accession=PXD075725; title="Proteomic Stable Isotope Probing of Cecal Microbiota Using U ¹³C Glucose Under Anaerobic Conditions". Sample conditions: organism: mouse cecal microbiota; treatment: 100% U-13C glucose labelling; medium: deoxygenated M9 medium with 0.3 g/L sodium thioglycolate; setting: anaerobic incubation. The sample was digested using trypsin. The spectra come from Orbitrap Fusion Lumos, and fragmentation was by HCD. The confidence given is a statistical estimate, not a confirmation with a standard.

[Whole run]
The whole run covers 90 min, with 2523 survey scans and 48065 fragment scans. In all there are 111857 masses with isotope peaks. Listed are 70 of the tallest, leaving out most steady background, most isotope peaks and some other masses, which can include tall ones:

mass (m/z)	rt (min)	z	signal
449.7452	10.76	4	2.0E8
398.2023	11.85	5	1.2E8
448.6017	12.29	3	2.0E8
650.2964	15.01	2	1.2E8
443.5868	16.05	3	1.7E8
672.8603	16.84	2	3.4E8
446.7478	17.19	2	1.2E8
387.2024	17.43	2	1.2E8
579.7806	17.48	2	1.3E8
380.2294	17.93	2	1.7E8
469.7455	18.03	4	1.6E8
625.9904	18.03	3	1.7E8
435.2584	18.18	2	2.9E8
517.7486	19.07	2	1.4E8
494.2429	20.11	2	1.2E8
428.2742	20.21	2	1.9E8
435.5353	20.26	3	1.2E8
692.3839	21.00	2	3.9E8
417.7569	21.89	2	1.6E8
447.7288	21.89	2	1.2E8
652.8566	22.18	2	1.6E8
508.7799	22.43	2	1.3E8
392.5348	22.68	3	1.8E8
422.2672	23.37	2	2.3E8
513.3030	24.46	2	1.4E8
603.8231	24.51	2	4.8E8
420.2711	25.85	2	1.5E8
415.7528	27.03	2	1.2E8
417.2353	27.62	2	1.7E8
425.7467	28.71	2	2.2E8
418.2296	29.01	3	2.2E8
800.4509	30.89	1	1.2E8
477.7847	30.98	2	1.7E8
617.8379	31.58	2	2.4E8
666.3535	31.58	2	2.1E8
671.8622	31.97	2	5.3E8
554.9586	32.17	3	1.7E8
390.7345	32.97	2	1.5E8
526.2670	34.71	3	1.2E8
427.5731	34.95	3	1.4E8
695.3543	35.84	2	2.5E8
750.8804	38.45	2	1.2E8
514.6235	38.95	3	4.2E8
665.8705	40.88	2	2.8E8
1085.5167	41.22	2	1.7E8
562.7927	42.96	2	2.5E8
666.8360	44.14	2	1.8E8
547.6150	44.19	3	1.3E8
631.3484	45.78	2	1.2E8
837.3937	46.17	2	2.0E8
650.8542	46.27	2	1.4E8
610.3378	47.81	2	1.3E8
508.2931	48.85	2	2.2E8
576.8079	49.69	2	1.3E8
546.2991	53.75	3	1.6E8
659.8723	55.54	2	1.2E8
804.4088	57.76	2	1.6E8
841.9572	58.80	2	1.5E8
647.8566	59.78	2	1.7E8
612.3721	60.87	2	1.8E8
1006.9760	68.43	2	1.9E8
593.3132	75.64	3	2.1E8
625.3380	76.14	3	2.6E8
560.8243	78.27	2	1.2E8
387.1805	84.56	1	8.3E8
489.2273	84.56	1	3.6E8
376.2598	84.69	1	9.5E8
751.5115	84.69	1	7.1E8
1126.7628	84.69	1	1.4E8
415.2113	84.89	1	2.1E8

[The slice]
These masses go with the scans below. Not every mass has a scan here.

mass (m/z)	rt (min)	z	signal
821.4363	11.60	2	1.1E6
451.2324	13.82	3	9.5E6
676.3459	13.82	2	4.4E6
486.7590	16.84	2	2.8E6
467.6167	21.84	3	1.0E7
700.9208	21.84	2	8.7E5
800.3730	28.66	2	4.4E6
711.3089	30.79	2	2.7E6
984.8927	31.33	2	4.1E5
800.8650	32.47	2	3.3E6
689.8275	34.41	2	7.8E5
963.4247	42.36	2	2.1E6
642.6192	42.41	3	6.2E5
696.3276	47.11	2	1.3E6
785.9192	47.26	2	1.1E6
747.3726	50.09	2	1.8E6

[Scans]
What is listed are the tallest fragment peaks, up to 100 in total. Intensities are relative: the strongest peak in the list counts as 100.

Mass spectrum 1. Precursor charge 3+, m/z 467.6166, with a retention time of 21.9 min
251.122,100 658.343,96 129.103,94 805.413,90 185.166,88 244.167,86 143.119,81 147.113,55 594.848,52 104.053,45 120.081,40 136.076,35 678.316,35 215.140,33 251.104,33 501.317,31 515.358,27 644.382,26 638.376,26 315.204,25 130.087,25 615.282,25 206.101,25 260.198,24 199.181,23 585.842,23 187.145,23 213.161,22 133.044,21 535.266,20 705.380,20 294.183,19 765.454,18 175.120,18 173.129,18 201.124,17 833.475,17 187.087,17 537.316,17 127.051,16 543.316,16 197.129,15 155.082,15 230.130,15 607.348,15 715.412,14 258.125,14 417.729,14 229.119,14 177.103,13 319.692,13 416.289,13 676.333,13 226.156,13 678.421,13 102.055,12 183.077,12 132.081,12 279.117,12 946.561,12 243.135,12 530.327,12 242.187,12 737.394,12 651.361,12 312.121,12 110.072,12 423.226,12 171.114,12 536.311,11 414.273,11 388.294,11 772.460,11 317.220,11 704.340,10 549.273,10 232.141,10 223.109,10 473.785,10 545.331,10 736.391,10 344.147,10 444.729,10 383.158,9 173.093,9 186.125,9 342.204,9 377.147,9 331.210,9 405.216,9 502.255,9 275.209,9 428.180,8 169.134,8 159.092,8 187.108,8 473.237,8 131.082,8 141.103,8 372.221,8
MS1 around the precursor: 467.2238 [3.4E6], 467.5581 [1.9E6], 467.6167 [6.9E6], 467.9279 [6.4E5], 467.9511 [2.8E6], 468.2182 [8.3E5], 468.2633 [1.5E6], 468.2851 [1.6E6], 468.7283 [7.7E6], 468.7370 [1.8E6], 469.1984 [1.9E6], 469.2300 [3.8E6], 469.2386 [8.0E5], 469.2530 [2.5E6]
Fragment annotation: y1 +K at 147.113, y2 +K at 275.209, y3 +I at 388.294, y6 +SDD at 705.380, y7 +K at 833.475, y8 +L at 946.561, y8^2 at 473.785, y9^2 +I at 530.327, y10^2 +E at 594.848, y11^2 +V at 644.382, b2 +LV at 213.161, b3 +E at 342.204, y1-18 at 129.103, y1-17 at 130.087, y10-18^2 at 585.842, a2 at 185.166, imm E at 102.055
Candidates:
#1 LVEILKSDDIKK (99%)

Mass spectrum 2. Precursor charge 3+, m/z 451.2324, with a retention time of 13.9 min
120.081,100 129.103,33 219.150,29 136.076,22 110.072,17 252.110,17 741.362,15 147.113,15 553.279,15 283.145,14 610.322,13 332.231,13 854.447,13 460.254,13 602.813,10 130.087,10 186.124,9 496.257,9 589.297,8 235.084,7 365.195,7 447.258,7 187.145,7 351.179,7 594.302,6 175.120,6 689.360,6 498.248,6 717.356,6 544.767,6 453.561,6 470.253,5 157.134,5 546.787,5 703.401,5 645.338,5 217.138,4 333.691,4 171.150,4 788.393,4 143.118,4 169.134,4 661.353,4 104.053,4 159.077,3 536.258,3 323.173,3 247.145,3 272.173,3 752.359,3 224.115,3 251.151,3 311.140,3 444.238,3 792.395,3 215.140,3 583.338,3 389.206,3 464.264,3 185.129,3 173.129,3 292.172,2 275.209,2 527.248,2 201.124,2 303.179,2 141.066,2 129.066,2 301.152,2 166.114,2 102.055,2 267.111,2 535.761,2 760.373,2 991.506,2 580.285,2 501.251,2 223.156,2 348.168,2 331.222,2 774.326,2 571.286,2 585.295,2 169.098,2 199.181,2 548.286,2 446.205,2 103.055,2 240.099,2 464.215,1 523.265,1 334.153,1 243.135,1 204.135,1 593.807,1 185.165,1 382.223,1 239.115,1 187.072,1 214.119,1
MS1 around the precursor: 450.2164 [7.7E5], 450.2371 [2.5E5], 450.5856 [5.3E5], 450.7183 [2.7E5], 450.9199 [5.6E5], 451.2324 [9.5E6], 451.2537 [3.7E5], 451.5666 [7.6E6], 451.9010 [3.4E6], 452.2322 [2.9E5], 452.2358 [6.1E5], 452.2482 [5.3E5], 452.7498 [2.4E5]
Fragment annotation: y1 +K at 147.113, y2 +K at 275.209, y3 +G at 332.231, y4 +D at 447.258, y5 +Y at 610.322, y6 +M at 741.362, y7 +L at 854.447, y8 +H at 991.506, y8^2 at 496.257, y9^2 +N at 553.279, y10^2 +V at 602.813, b2 +FV at 247.145, b4 +NH at 498.248, y1-18 at 129.103, y1-17 at 130.087, y9-17^2 at 544.767, y10-18^2 at 593.807, b5-17 at 594.302, a2 at 219.150, a4 at 470.253, int GK at 186.124, int VN at 214.119, int HL-28 at 223.156, int NH-28 at 224.115, int HL at 251.151, int NH at 252.110, int DGK at 301.152, int VNH at 351.179, int NHL at 365.195, int YDGK at 464.215, int VNHL at 464.264, imm M at 104.053, imm H at 110.072, imm F at 120.081, imm Y at 136.076
Candidates:
#1 FVNHLMYDGKK (99%)

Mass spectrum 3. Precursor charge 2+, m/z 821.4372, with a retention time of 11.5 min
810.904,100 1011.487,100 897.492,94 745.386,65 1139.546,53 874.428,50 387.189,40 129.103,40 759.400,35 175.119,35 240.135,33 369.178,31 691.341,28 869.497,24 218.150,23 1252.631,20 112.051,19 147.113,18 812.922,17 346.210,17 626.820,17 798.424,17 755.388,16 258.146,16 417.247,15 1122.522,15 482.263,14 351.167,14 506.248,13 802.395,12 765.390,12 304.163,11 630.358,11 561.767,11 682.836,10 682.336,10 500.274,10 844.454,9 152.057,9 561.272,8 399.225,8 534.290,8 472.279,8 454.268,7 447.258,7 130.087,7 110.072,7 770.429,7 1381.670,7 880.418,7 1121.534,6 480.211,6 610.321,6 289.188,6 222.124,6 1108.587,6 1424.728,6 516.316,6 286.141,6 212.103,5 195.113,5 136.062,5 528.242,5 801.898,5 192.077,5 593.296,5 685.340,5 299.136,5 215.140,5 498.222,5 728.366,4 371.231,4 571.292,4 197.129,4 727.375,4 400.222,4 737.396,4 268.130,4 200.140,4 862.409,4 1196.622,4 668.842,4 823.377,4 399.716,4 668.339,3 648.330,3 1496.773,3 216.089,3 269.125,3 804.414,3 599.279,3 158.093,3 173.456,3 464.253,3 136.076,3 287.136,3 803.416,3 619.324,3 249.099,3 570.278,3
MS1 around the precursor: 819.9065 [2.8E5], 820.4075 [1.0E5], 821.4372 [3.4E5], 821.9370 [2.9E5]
Fragment annotation: no ion series assigned
Candidates: unknown
Several fragments fit a peptide of similar m/z: EKEIQHDENVIER (2+, m/z 819.91): y1 at 175.119, b2 at 258.146, y2 at 304.163, b3 at 387.189, y3 at 417.247, b4 at 500.274, y4 at 516.316, y5 at 630.358, y6 at 759.400, b6 at 765.390, y7 at 874.428, b7 at 880.418, y8 at 1011.487, y9 at 1139.546, y10 at 1252.631, y11 at 1381.670

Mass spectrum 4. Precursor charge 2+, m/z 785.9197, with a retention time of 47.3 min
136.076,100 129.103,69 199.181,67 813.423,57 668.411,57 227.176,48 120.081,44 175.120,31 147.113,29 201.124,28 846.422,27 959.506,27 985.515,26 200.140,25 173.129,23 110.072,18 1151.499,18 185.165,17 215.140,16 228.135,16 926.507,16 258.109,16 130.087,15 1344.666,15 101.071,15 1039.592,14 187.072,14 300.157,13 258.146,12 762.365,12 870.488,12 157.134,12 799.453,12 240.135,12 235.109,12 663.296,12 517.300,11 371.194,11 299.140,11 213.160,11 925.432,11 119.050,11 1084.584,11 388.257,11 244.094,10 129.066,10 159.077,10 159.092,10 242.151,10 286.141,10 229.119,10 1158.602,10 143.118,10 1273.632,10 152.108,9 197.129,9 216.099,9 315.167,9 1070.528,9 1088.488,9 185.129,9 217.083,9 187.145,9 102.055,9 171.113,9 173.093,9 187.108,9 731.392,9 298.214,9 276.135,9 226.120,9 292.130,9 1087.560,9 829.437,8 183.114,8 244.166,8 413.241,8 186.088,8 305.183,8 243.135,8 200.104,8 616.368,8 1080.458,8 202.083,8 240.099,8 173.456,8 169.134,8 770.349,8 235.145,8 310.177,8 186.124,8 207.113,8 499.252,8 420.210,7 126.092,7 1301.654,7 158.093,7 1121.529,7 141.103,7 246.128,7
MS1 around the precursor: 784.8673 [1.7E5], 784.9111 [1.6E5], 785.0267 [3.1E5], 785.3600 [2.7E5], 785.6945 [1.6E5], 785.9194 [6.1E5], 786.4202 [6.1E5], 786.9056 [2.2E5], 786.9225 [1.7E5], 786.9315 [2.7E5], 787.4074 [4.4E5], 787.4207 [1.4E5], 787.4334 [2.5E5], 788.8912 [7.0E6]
Fragment annotation: y1 +K at 147.113, y3 +LQ at 388.257, y4 +E at 517.300, y5 +V at 616.368, y6 +D at 731.392, y7 +D at 846.422, y8 +L at 959.506, y9 +Q at 1087.560, y10 +A at 1158.602, y11 +D at 1273.632, y12 +A at 1344.666, b2 +IL at 227.176, b3 +A at 298.214, b4 +D at 413.241, y1-18 at 129.103, y1-17 at 130.087, y2-17 at 258.146, a2 at 199.181, int ADA at 258.109, int LAD at 300.157, int ELQ at 371.194, imm Q at 101.071, imm E at 102.055
Candidates:
#1 ILADAQLDDVELQK (99%)
Probably co-isolated: VSQFALLPQGQVER (2+, m/z 786.43): y1 at 175.120, b2 at 187.108, b3 at 315.167, y7 at 813.423, y8 at 926.507, y9 at 1039.592

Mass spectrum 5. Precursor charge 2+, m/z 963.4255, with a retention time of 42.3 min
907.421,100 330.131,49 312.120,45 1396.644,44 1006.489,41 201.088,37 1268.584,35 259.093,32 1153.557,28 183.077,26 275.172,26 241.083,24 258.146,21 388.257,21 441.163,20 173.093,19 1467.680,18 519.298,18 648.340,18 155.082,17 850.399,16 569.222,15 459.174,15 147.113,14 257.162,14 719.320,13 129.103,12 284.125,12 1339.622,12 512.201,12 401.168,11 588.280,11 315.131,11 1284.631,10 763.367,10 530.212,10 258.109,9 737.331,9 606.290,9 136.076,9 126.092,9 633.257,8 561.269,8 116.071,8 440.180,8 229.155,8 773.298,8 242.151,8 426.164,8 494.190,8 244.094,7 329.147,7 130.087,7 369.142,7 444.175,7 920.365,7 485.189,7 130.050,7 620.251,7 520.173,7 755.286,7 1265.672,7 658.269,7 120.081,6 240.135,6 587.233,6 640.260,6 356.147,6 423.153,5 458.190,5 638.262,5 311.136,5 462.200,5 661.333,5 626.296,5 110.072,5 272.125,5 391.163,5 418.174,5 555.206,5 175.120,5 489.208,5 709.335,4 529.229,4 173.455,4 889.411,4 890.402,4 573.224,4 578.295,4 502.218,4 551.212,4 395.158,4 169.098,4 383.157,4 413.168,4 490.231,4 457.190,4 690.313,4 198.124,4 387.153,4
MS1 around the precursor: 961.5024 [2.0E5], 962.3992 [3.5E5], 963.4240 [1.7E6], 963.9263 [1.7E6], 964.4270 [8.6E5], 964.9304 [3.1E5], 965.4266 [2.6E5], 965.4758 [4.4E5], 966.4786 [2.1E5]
Fragment annotation: y1 +K at 147.113, y2 +Q at 275.172, y3 +I at 388.257, y4 +M at 519.298, y5 +E at 648.340, y6 +D at 763.367, y7 +S at 850.399, y8 +G at 907.421, y9 +V at 1006.489, y10 +F at 1153.557, y11 +D at 1268.584, y12 +A at 1339.622, y13 +G at 1396.644, y14 +A at 1467.680, b2 +EA at 201.088, b3 +E at 330.131, b4 +E at 459.174, b5 +A at 530.212, b6 +G at 587.233, b7 +A at 658.269, b8 +D at 773.298, b9 +F at 920.365, y1-18 at 129.103, y1-17 at 130.087, y2-18 at 257.162, y2-17 at 258.146, y8-18 at 889.411, y8-17 at 890.402, y13-17^2 at 690.313, b2-18 at 183.077, b3-18 at 312.120, b4-18 at 441.163, b5-18 at 512.201, b6-18 at 569.222, b7-18 at 640.260, b8-18 at 755.286, a2 at 173.093, a5 at 502.218, int EE-18 at 241.083, int IQ at 242.151, int GAD at 244.094, int EAG at 258.109, int EE at 259.093, int AGAD at 315.131, int EAGA at 329.147, int EEAG at 387.153, int GADF at 391.163, int AEEA at 401.168, imm F at 120.081
Candidates:
#1 EAEEAGADFVGSDEMIQK (99%)

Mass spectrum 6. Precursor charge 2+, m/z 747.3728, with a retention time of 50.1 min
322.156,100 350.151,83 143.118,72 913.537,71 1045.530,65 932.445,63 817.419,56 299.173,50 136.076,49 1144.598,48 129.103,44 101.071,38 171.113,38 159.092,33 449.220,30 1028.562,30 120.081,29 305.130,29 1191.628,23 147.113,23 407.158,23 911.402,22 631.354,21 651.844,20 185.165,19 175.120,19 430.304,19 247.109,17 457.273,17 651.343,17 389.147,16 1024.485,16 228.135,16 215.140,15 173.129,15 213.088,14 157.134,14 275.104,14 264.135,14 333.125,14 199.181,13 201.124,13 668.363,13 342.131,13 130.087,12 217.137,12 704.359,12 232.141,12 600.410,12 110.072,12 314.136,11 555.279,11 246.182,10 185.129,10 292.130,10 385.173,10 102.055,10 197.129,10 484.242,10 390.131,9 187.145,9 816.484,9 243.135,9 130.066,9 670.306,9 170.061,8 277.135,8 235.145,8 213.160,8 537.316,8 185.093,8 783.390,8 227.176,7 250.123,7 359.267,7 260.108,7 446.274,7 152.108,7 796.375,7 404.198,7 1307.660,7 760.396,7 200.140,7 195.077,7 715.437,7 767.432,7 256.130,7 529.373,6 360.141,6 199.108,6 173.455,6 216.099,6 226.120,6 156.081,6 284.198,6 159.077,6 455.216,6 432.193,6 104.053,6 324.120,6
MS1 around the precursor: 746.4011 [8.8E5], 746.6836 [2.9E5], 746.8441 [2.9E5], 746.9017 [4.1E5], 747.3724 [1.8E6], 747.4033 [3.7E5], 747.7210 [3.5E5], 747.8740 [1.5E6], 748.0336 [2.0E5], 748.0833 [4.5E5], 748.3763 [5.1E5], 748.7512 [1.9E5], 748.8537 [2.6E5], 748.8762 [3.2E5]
Fragment annotation: y1 +R at 175.120, y2 +G at 232.141, y4 +TL at 446.274, y6 +GQ at 631.354, y7 +E at 760.396, y10 +VDA at 1045.530, y11 +V at 1144.598, y12 +Y at 1307.660, b2 +WY at 350.151, b3 +V at 449.220, a2 at 322.156, imm Q at 101.071, imm E at 102.055, imm Y at 136.076, imm W at 159.092
Candidates:
#1 WYVVDAEGQTLGR (99%)

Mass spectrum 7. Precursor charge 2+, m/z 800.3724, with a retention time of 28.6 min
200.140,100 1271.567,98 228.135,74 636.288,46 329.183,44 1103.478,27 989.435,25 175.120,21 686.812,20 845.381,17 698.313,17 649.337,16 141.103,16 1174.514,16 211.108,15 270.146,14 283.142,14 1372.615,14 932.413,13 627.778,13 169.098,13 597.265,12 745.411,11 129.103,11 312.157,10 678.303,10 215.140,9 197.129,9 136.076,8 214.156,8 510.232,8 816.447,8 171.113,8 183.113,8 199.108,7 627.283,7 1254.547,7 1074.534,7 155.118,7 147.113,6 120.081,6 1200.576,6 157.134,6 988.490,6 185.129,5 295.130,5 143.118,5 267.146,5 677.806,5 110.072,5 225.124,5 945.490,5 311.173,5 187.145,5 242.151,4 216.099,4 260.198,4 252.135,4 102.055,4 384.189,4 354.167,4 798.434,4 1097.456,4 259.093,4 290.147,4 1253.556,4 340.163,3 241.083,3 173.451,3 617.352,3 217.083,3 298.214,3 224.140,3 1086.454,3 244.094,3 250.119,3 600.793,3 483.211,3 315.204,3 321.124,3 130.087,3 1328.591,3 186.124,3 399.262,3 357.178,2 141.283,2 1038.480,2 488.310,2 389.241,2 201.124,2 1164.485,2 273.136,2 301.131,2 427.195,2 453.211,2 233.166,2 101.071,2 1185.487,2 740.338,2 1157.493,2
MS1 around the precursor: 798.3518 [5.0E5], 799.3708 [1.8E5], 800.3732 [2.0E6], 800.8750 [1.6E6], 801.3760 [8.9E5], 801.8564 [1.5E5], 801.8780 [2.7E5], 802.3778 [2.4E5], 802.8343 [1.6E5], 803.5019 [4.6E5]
Fragment annotation: y1 +R at 175.120, y2 +D at 290.147, y3 +Y at 453.211, y4 +G at 510.232, y5 +S at 597.265, y6 +T at 698.313, y7 +F at 845.381, y8 +S at 932.413, y9 +G at 989.435, y10 +N at 1103.478, y11 +A at 1174.514, y12 +P at 1271.567, y12^2 at 636.288, y13 +T at 1372.615, y13^2 at 686.812, b2 +NI at 228.135, b3 +T at 329.183, y10-17 at 1086.454, y11-17 at 1157.493, y12-18 at 1253.556, y12-17 at 1254.547, y12-18^2 at 627.283, y12-17^2 at 627.778, y13-18^2 at 677.806, y13-17^2 at 678.303, b2-17 at 211.108, b3-18 at 311.173, b3-17 at 312.157, a2 at 200.140, int PA-28 at 141.103, int PA at 169.098, int TP-28 at 171.113, int IT-28 at 187.145, int IT-18 at 197.129, int TP at 199.108, int IT at 215.140, int TPA-18 at 252.135, int TPA at 270.146, int PAN at 283.142, int PANG at 340.163, int TPAN at 384.189, int PANGS at 427.195, imm F at 120.081, imm Y at 136.076
Candidates:
#1 NITPANGSFTSGYDR (99%)

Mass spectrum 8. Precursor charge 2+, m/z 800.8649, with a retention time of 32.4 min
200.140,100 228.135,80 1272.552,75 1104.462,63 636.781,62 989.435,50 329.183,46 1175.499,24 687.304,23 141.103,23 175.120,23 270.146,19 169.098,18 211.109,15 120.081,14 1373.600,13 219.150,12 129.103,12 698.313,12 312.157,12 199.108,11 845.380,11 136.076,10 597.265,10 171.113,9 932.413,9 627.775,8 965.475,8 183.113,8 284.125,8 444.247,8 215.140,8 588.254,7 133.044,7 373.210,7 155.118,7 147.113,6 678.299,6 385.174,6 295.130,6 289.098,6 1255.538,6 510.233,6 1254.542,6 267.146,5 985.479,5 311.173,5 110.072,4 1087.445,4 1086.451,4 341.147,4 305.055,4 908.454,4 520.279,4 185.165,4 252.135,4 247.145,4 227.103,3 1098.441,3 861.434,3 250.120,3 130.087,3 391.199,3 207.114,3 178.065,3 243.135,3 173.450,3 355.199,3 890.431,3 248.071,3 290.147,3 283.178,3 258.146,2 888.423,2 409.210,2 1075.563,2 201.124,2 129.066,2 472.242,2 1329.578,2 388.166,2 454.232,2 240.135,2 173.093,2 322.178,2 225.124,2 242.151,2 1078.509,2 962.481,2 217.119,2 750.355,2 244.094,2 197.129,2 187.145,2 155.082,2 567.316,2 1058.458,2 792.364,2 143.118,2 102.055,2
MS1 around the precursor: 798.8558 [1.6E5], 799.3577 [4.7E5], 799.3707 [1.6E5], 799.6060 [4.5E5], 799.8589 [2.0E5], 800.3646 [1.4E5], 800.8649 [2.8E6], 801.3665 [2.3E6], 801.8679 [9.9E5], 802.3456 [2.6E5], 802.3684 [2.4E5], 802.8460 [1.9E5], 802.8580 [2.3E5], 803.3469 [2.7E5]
Against scan 7, this peptide measures about 0.99 Da heavier. The peaks in common include scan 7's y1, y2, y4, y5, y6, y7, y8 and y9. Shifted by that mass, divided by the ion's charge: scan 7's y10 to 1104.462, y11 to 1175.499, y12 to 1272.552, y12^2 to 636.781, y13 to 1373.600.
Fragment annotation: y1 +R at 175.120, y2 +D at 290.147, y4 +GY at 510.233, y5 +S at 597.265, y6 +T at 698.313, y7 +F at 845.380, y8 +S at 932.413, y9 +G at 989.435, y10 +N[+0.9840] at 1104.462, y11 +A at 1175.499, y11^2 at 588.254, y12 +P at 1272.552, y12^2 at 636.781, y13 +T at 1373.600, y13^2 at 687.304, b2 +NI at 228.135, b3 +T at 329.183, y10-18 at 1086.451, y10-17 at 1087.445, y12-18 at 1254.542, y12-17 at 1255.538, y12-18^2 at 627.775, y13-18^2 at 678.299, b2-17 at 211.109, b3-18 at 311.173, b3-17 at 312.157, b4-17 at 409.210, a2 at 200.140, int PA-28 at 141.103, int PA at 169.098, int TP-28 at 171.113, int IT-28 at 187.145, int IT-18 at 197.129, int TP at 199.108, int IT at 215.140, int AN[+0.9840]G at 244.094, int TPA-18 at 252.135, int TPA at 270.146, int PAN[+0.9840] at 284.125, int PAN[+0.9840]G at 341.147, int TPAN[+0.9840] at 385.174, imm F at 120.081, imm Y at 136.076
Candidates:
#1 NITPAN[+0.9840]GSFTSGYDR (99%)

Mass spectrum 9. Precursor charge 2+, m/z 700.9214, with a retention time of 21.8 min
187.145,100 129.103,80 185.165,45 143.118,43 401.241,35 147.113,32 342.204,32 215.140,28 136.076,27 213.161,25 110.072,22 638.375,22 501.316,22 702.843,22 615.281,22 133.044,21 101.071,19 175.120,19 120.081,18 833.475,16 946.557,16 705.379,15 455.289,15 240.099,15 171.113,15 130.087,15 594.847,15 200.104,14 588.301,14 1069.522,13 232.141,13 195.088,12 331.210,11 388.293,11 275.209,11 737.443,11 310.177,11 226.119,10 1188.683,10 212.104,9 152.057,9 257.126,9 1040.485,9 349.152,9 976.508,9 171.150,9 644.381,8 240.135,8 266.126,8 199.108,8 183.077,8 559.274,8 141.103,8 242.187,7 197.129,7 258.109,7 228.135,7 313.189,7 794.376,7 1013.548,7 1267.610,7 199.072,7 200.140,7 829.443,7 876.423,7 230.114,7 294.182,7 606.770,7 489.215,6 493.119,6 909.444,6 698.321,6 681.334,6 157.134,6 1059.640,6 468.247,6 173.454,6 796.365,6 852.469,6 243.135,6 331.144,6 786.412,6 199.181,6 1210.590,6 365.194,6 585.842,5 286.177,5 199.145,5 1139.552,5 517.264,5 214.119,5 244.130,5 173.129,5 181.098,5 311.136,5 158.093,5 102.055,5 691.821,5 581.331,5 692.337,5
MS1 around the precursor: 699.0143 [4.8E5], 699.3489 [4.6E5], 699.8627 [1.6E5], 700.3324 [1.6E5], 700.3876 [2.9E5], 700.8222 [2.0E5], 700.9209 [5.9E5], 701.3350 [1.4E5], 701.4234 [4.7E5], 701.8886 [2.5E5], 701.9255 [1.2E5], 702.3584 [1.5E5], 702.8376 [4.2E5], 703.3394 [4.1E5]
Same neutral mass as scan 1, in a different charge state and at about the same time. Recurring here: that scan's y1, y2, y3, y6, y7, y8, y10^2 and y11^2.
Fragment annotation: y1 +K at 147.113, y2 +K at 275.209, y3 +I at 388.293, y6 +SDD at 705.379, y7 +K at 833.475, y8 +L at 946.557, y9 +I at 1059.640, y10 +E at 1188.683, y10^2 at 594.847, y11^2 +V at 644.381, b2 +LV at 213.161, b3 +E at 342.204, b4 +I at 455.289, b9 at 1013.548, y1-18 at 129.103, y1-17 at 130.087, y10-18^2 at 585.842, a2 at 185.165, imm E at 102.055
Candidates:
#1 LVEILKSDDIKK (99%)

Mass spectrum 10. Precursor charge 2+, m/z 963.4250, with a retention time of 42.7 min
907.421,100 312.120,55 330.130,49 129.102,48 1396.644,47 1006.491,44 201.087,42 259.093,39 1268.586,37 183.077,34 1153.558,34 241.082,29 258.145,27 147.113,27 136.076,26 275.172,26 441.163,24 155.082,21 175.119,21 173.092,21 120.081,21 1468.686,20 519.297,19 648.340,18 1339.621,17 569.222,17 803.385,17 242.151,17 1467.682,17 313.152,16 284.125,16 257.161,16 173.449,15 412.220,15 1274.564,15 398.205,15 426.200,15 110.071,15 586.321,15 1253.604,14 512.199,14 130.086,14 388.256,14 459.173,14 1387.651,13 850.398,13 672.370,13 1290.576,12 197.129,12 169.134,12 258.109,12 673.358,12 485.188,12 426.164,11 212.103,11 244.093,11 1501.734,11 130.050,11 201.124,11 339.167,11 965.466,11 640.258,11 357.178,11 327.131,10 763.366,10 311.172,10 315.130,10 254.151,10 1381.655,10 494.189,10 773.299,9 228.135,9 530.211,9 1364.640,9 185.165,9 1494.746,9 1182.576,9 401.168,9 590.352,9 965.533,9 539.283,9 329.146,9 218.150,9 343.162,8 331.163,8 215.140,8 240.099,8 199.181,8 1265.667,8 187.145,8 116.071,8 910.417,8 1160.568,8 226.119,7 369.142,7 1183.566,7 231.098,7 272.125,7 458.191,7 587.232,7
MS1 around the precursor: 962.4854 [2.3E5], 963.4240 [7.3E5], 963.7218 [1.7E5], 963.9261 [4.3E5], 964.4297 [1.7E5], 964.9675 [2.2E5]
Same precursor as scan 5 and at about the same time. The peaks in common include scan 5's y7, y8, y9, y10, y11, y12, y13 and y14.
Fragment annotation: y1 +K at 147.113, y2 +Q at 275.172, y3 +I at 388.256, y4 +M at 519.297, y5 +E at 648.340, y6 +D at 763.366, y7 +S at 850.398, y8 +G at 907.421, y9 +V at 1006.491, y10 +F at 1153.558, y11 +D at 1268.586, y12 +A at 1339.621, y13 +G at 1396.644, y14 +A at 1467.682, b2 +EA at 201.087, b3 +E at 330.130, b4 +E at 459.173, b5 +A at 530.211, b6 +G at 587.232, b8 +AD at 773.299, y1-18 at 129.102, y1-17 at 130.086, y2-18 at 257.161, y2-17 at 258.145, b2-18 at 183.077, b3-18 at 312.120, b4-18 at 441.163, b5-18 at 512.199, b6-18 at 569.222, b7-18 at 640.258, a2 at 173.092, int EE-28 at 231.098, int EAG-18 at 240.099, int EE-18 at 241.082, int IQ at 242.151, int GAD at 244.093, int EAG at 258.109, int EE at 259.093, int AGAD at 315.130, int EAGA at 329.146, int AEEA at 401.168, imm F at 120.081, y14 isotope at 1468.686
Candidates:
#1 EAEEAGADFVGSDEMIQK (99%)

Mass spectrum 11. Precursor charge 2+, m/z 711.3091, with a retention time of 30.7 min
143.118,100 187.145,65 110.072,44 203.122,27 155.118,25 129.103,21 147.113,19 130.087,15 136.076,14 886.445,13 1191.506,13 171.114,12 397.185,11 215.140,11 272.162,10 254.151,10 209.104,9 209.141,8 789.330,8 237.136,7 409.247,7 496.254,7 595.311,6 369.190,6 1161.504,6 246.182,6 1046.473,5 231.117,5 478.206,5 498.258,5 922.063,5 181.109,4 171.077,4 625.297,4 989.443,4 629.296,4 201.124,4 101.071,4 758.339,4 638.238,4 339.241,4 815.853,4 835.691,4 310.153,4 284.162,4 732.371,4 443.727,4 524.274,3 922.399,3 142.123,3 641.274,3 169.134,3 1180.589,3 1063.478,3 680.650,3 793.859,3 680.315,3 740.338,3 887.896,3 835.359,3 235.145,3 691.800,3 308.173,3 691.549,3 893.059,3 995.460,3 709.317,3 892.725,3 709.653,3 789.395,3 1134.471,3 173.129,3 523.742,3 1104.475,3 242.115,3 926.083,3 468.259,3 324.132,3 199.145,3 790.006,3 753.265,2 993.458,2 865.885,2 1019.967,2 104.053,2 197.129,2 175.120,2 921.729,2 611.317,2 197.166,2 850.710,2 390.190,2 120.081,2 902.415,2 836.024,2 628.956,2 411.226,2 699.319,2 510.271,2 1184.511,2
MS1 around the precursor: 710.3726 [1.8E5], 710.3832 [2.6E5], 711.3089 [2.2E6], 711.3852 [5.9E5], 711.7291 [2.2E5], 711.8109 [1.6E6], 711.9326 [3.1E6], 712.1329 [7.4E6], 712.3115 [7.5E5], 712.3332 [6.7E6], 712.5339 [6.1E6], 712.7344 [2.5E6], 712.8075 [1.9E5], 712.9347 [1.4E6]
Fragment annotation: y1 +K at 147.113, y3 +TY at 411.226, y4 +S at 498.258, y5 +M at 629.296, y6 +C[+57.0215] at 789.330, y7 +I at 902.415, y8 +S at 989.443, y9 +D at 1104.475, y10 +S at 1191.506, b2 +VM at 231.117, y1-18 at 129.103, y1-17 at 130.087, a2 at 203.122, imm M at 104.053, imm Y at 136.076
Candidates:
#1 VMSDSIC[+57.0215]MSTYK (99%)

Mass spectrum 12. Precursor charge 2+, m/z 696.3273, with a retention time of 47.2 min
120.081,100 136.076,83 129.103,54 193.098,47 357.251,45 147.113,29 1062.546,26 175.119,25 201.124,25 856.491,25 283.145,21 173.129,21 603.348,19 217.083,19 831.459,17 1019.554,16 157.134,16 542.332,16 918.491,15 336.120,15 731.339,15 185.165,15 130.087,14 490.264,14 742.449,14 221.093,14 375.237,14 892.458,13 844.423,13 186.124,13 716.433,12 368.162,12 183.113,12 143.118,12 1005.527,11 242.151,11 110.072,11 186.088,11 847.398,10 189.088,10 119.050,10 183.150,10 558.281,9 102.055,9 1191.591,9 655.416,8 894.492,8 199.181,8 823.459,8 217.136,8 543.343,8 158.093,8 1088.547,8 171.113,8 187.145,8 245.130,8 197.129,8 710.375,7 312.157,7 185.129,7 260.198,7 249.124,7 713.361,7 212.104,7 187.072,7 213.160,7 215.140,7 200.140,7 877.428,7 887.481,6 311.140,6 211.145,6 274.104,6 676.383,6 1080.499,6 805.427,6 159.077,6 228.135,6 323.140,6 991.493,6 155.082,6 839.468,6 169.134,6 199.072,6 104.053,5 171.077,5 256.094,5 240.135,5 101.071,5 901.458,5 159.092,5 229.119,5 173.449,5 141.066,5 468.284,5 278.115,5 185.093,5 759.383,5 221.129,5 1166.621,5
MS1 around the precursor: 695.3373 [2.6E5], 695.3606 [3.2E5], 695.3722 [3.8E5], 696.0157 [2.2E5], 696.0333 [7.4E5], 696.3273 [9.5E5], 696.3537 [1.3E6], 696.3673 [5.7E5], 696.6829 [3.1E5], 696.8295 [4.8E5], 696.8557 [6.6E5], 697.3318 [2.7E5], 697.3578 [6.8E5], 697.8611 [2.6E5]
Fragment annotation: y1 +R at 175.119, y5 at 731.339, y6 +L at 844.423, y7 +F at 991.493, y8 +P at 1088.547, b2 +TD at 217.083, y1-17 at 158.093, b2-18 at 199.072, a2 at 189.088, imm E at 102.055, imm F at 120.081, imm Y at 136.076
Candidates:
#1 TDSPFLYEYTR (99%)
Probably co-isolated: LSEGSSDIIDSLR (2+, m/z 696.35): b2 at 201.124, y3 at 375.237, y4 at 490.264, y5 at 603.348, y6 at 716.433, y7 at 831.459, y8 at 918.491, y9 at 1005.527, y10 at 1062.546, y11 at 1191.591

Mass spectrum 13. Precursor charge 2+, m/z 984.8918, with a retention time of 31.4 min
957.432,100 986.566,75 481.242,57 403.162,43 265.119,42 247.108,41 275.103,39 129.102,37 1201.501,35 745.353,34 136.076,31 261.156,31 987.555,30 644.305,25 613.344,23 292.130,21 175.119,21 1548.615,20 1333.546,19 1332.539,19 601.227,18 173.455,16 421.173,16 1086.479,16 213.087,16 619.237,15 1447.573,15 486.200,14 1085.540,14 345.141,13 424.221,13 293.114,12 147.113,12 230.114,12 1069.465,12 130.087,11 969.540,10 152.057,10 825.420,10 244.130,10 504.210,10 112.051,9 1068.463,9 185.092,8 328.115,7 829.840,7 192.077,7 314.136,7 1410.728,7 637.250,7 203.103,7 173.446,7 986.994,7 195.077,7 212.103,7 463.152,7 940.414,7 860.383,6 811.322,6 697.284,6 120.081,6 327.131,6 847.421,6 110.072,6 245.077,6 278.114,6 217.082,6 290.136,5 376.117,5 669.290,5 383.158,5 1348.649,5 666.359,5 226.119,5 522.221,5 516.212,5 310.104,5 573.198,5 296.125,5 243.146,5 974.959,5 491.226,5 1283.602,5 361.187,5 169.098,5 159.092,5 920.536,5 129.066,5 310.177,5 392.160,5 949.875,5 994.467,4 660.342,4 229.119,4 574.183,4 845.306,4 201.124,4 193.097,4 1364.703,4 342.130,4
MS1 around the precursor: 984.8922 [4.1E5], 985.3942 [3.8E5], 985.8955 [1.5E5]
Fragment annotation: y1 +K at 147.113, y2 +N at 261.156, y3 +Y at 424.221, y4 +G at 481.242, y5 +Y at 644.305, y6 +T at 745.353, y7 +D at 860.383, y8 +P at 957.432, y9 +E at 1086.479, y10 +D at 1201.501, y11 +M at 1332.539, y12 +D at 1447.573, y13 +T at 1548.615, b2 +EY at 293.114, b3 +Q at 421.173, b4 +T at 522.221, b5 +D at 637.250, y1-18 at 129.102, y1-17 at 130.087, y2-18 at 243.146, y2-17 at 244.130, y8-17 at 940.414, y9-18 at 1068.463, y14-18^2 at 829.840, b2-18 at 275.103, b3-18 at 403.162, b4-18 at 504.210, b5-18 at 619.237, a2 at 265.119, int PD-28 at 185.092, int QT-18 at 212.103, int PD at 213.087, int TD at 217.082, int QT at 230.114, int DE at 245.077, int YN at 278.114, int YQ at 292.130, int PDT-18 at 296.125, int PDT at 314.136, int QTD-18 at 327.131, int DEP at 342.130, int QTD at 345.141, int MDE at 376.117, int TDMD at 463.152, int PDTYGY at 697.284, imm Y at 136.076, y9-18 isotope at 1069.465, y11 isotope at 1333.546
Candidates:
#1 EYQTDMDEPDTYGYNK (99%)

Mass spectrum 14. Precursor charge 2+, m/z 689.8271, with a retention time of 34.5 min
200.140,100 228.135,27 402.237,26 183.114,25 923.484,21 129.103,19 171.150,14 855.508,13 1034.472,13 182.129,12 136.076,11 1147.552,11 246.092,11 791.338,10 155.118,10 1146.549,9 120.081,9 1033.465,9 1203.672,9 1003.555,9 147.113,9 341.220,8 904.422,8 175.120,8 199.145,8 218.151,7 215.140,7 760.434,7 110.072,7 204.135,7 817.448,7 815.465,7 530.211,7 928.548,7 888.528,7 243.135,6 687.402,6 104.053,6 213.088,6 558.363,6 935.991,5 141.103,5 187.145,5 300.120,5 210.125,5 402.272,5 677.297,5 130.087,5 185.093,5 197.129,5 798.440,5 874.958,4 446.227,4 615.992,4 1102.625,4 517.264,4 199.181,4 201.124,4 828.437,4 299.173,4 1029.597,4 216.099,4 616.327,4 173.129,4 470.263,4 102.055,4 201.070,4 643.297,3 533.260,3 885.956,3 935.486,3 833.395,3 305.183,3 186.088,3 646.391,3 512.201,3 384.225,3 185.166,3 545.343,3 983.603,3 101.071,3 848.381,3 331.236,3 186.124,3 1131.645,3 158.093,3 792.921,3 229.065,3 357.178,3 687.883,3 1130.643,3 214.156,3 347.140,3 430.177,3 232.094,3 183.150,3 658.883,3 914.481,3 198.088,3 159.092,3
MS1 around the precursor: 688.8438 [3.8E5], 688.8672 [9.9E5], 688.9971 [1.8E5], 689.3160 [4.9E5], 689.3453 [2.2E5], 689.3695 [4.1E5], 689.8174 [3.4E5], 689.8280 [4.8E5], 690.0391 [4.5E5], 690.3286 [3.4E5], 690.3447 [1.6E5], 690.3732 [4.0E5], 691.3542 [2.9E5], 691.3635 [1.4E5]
Fragment annotation: y1 +K at 147.113, y4 +PDS at 446.227, y5 +S at 533.260, y7 +EW at 848.381, b3 +SGS at 232.094, y1-18 at 129.103, y1-17 at 130.087, imm E at 102.055, imm W at 159.092
Candidates:
#1 SGSISVEWSPDSK (90%)

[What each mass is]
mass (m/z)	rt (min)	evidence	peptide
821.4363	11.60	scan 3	unknown
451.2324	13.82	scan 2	FVNHLMYDGKK
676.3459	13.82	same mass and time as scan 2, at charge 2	FVNHLMYDGKK
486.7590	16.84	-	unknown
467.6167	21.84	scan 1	LVEILKSDDIKK
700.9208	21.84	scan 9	LVEILKSDDIKK
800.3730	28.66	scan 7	NITPANGSFTSGYDR
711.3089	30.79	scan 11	VMSDSIC[+57.0215]MSTYK
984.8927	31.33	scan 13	EYQTDMDEPDTYGYNK
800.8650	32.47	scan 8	NITPAN[+0.9840]GSFTSGYDR
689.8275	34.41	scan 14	SGSISVEWSPDSK
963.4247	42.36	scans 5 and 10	EAEEAGADFVGSDEMIQK
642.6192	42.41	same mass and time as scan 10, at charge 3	EAEEAGADFVGSDEMIQK
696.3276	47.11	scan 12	TDSPFLYEYTR
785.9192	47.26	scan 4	ILADAQLDDVELQK
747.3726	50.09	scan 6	WYVVDAEGQTLGR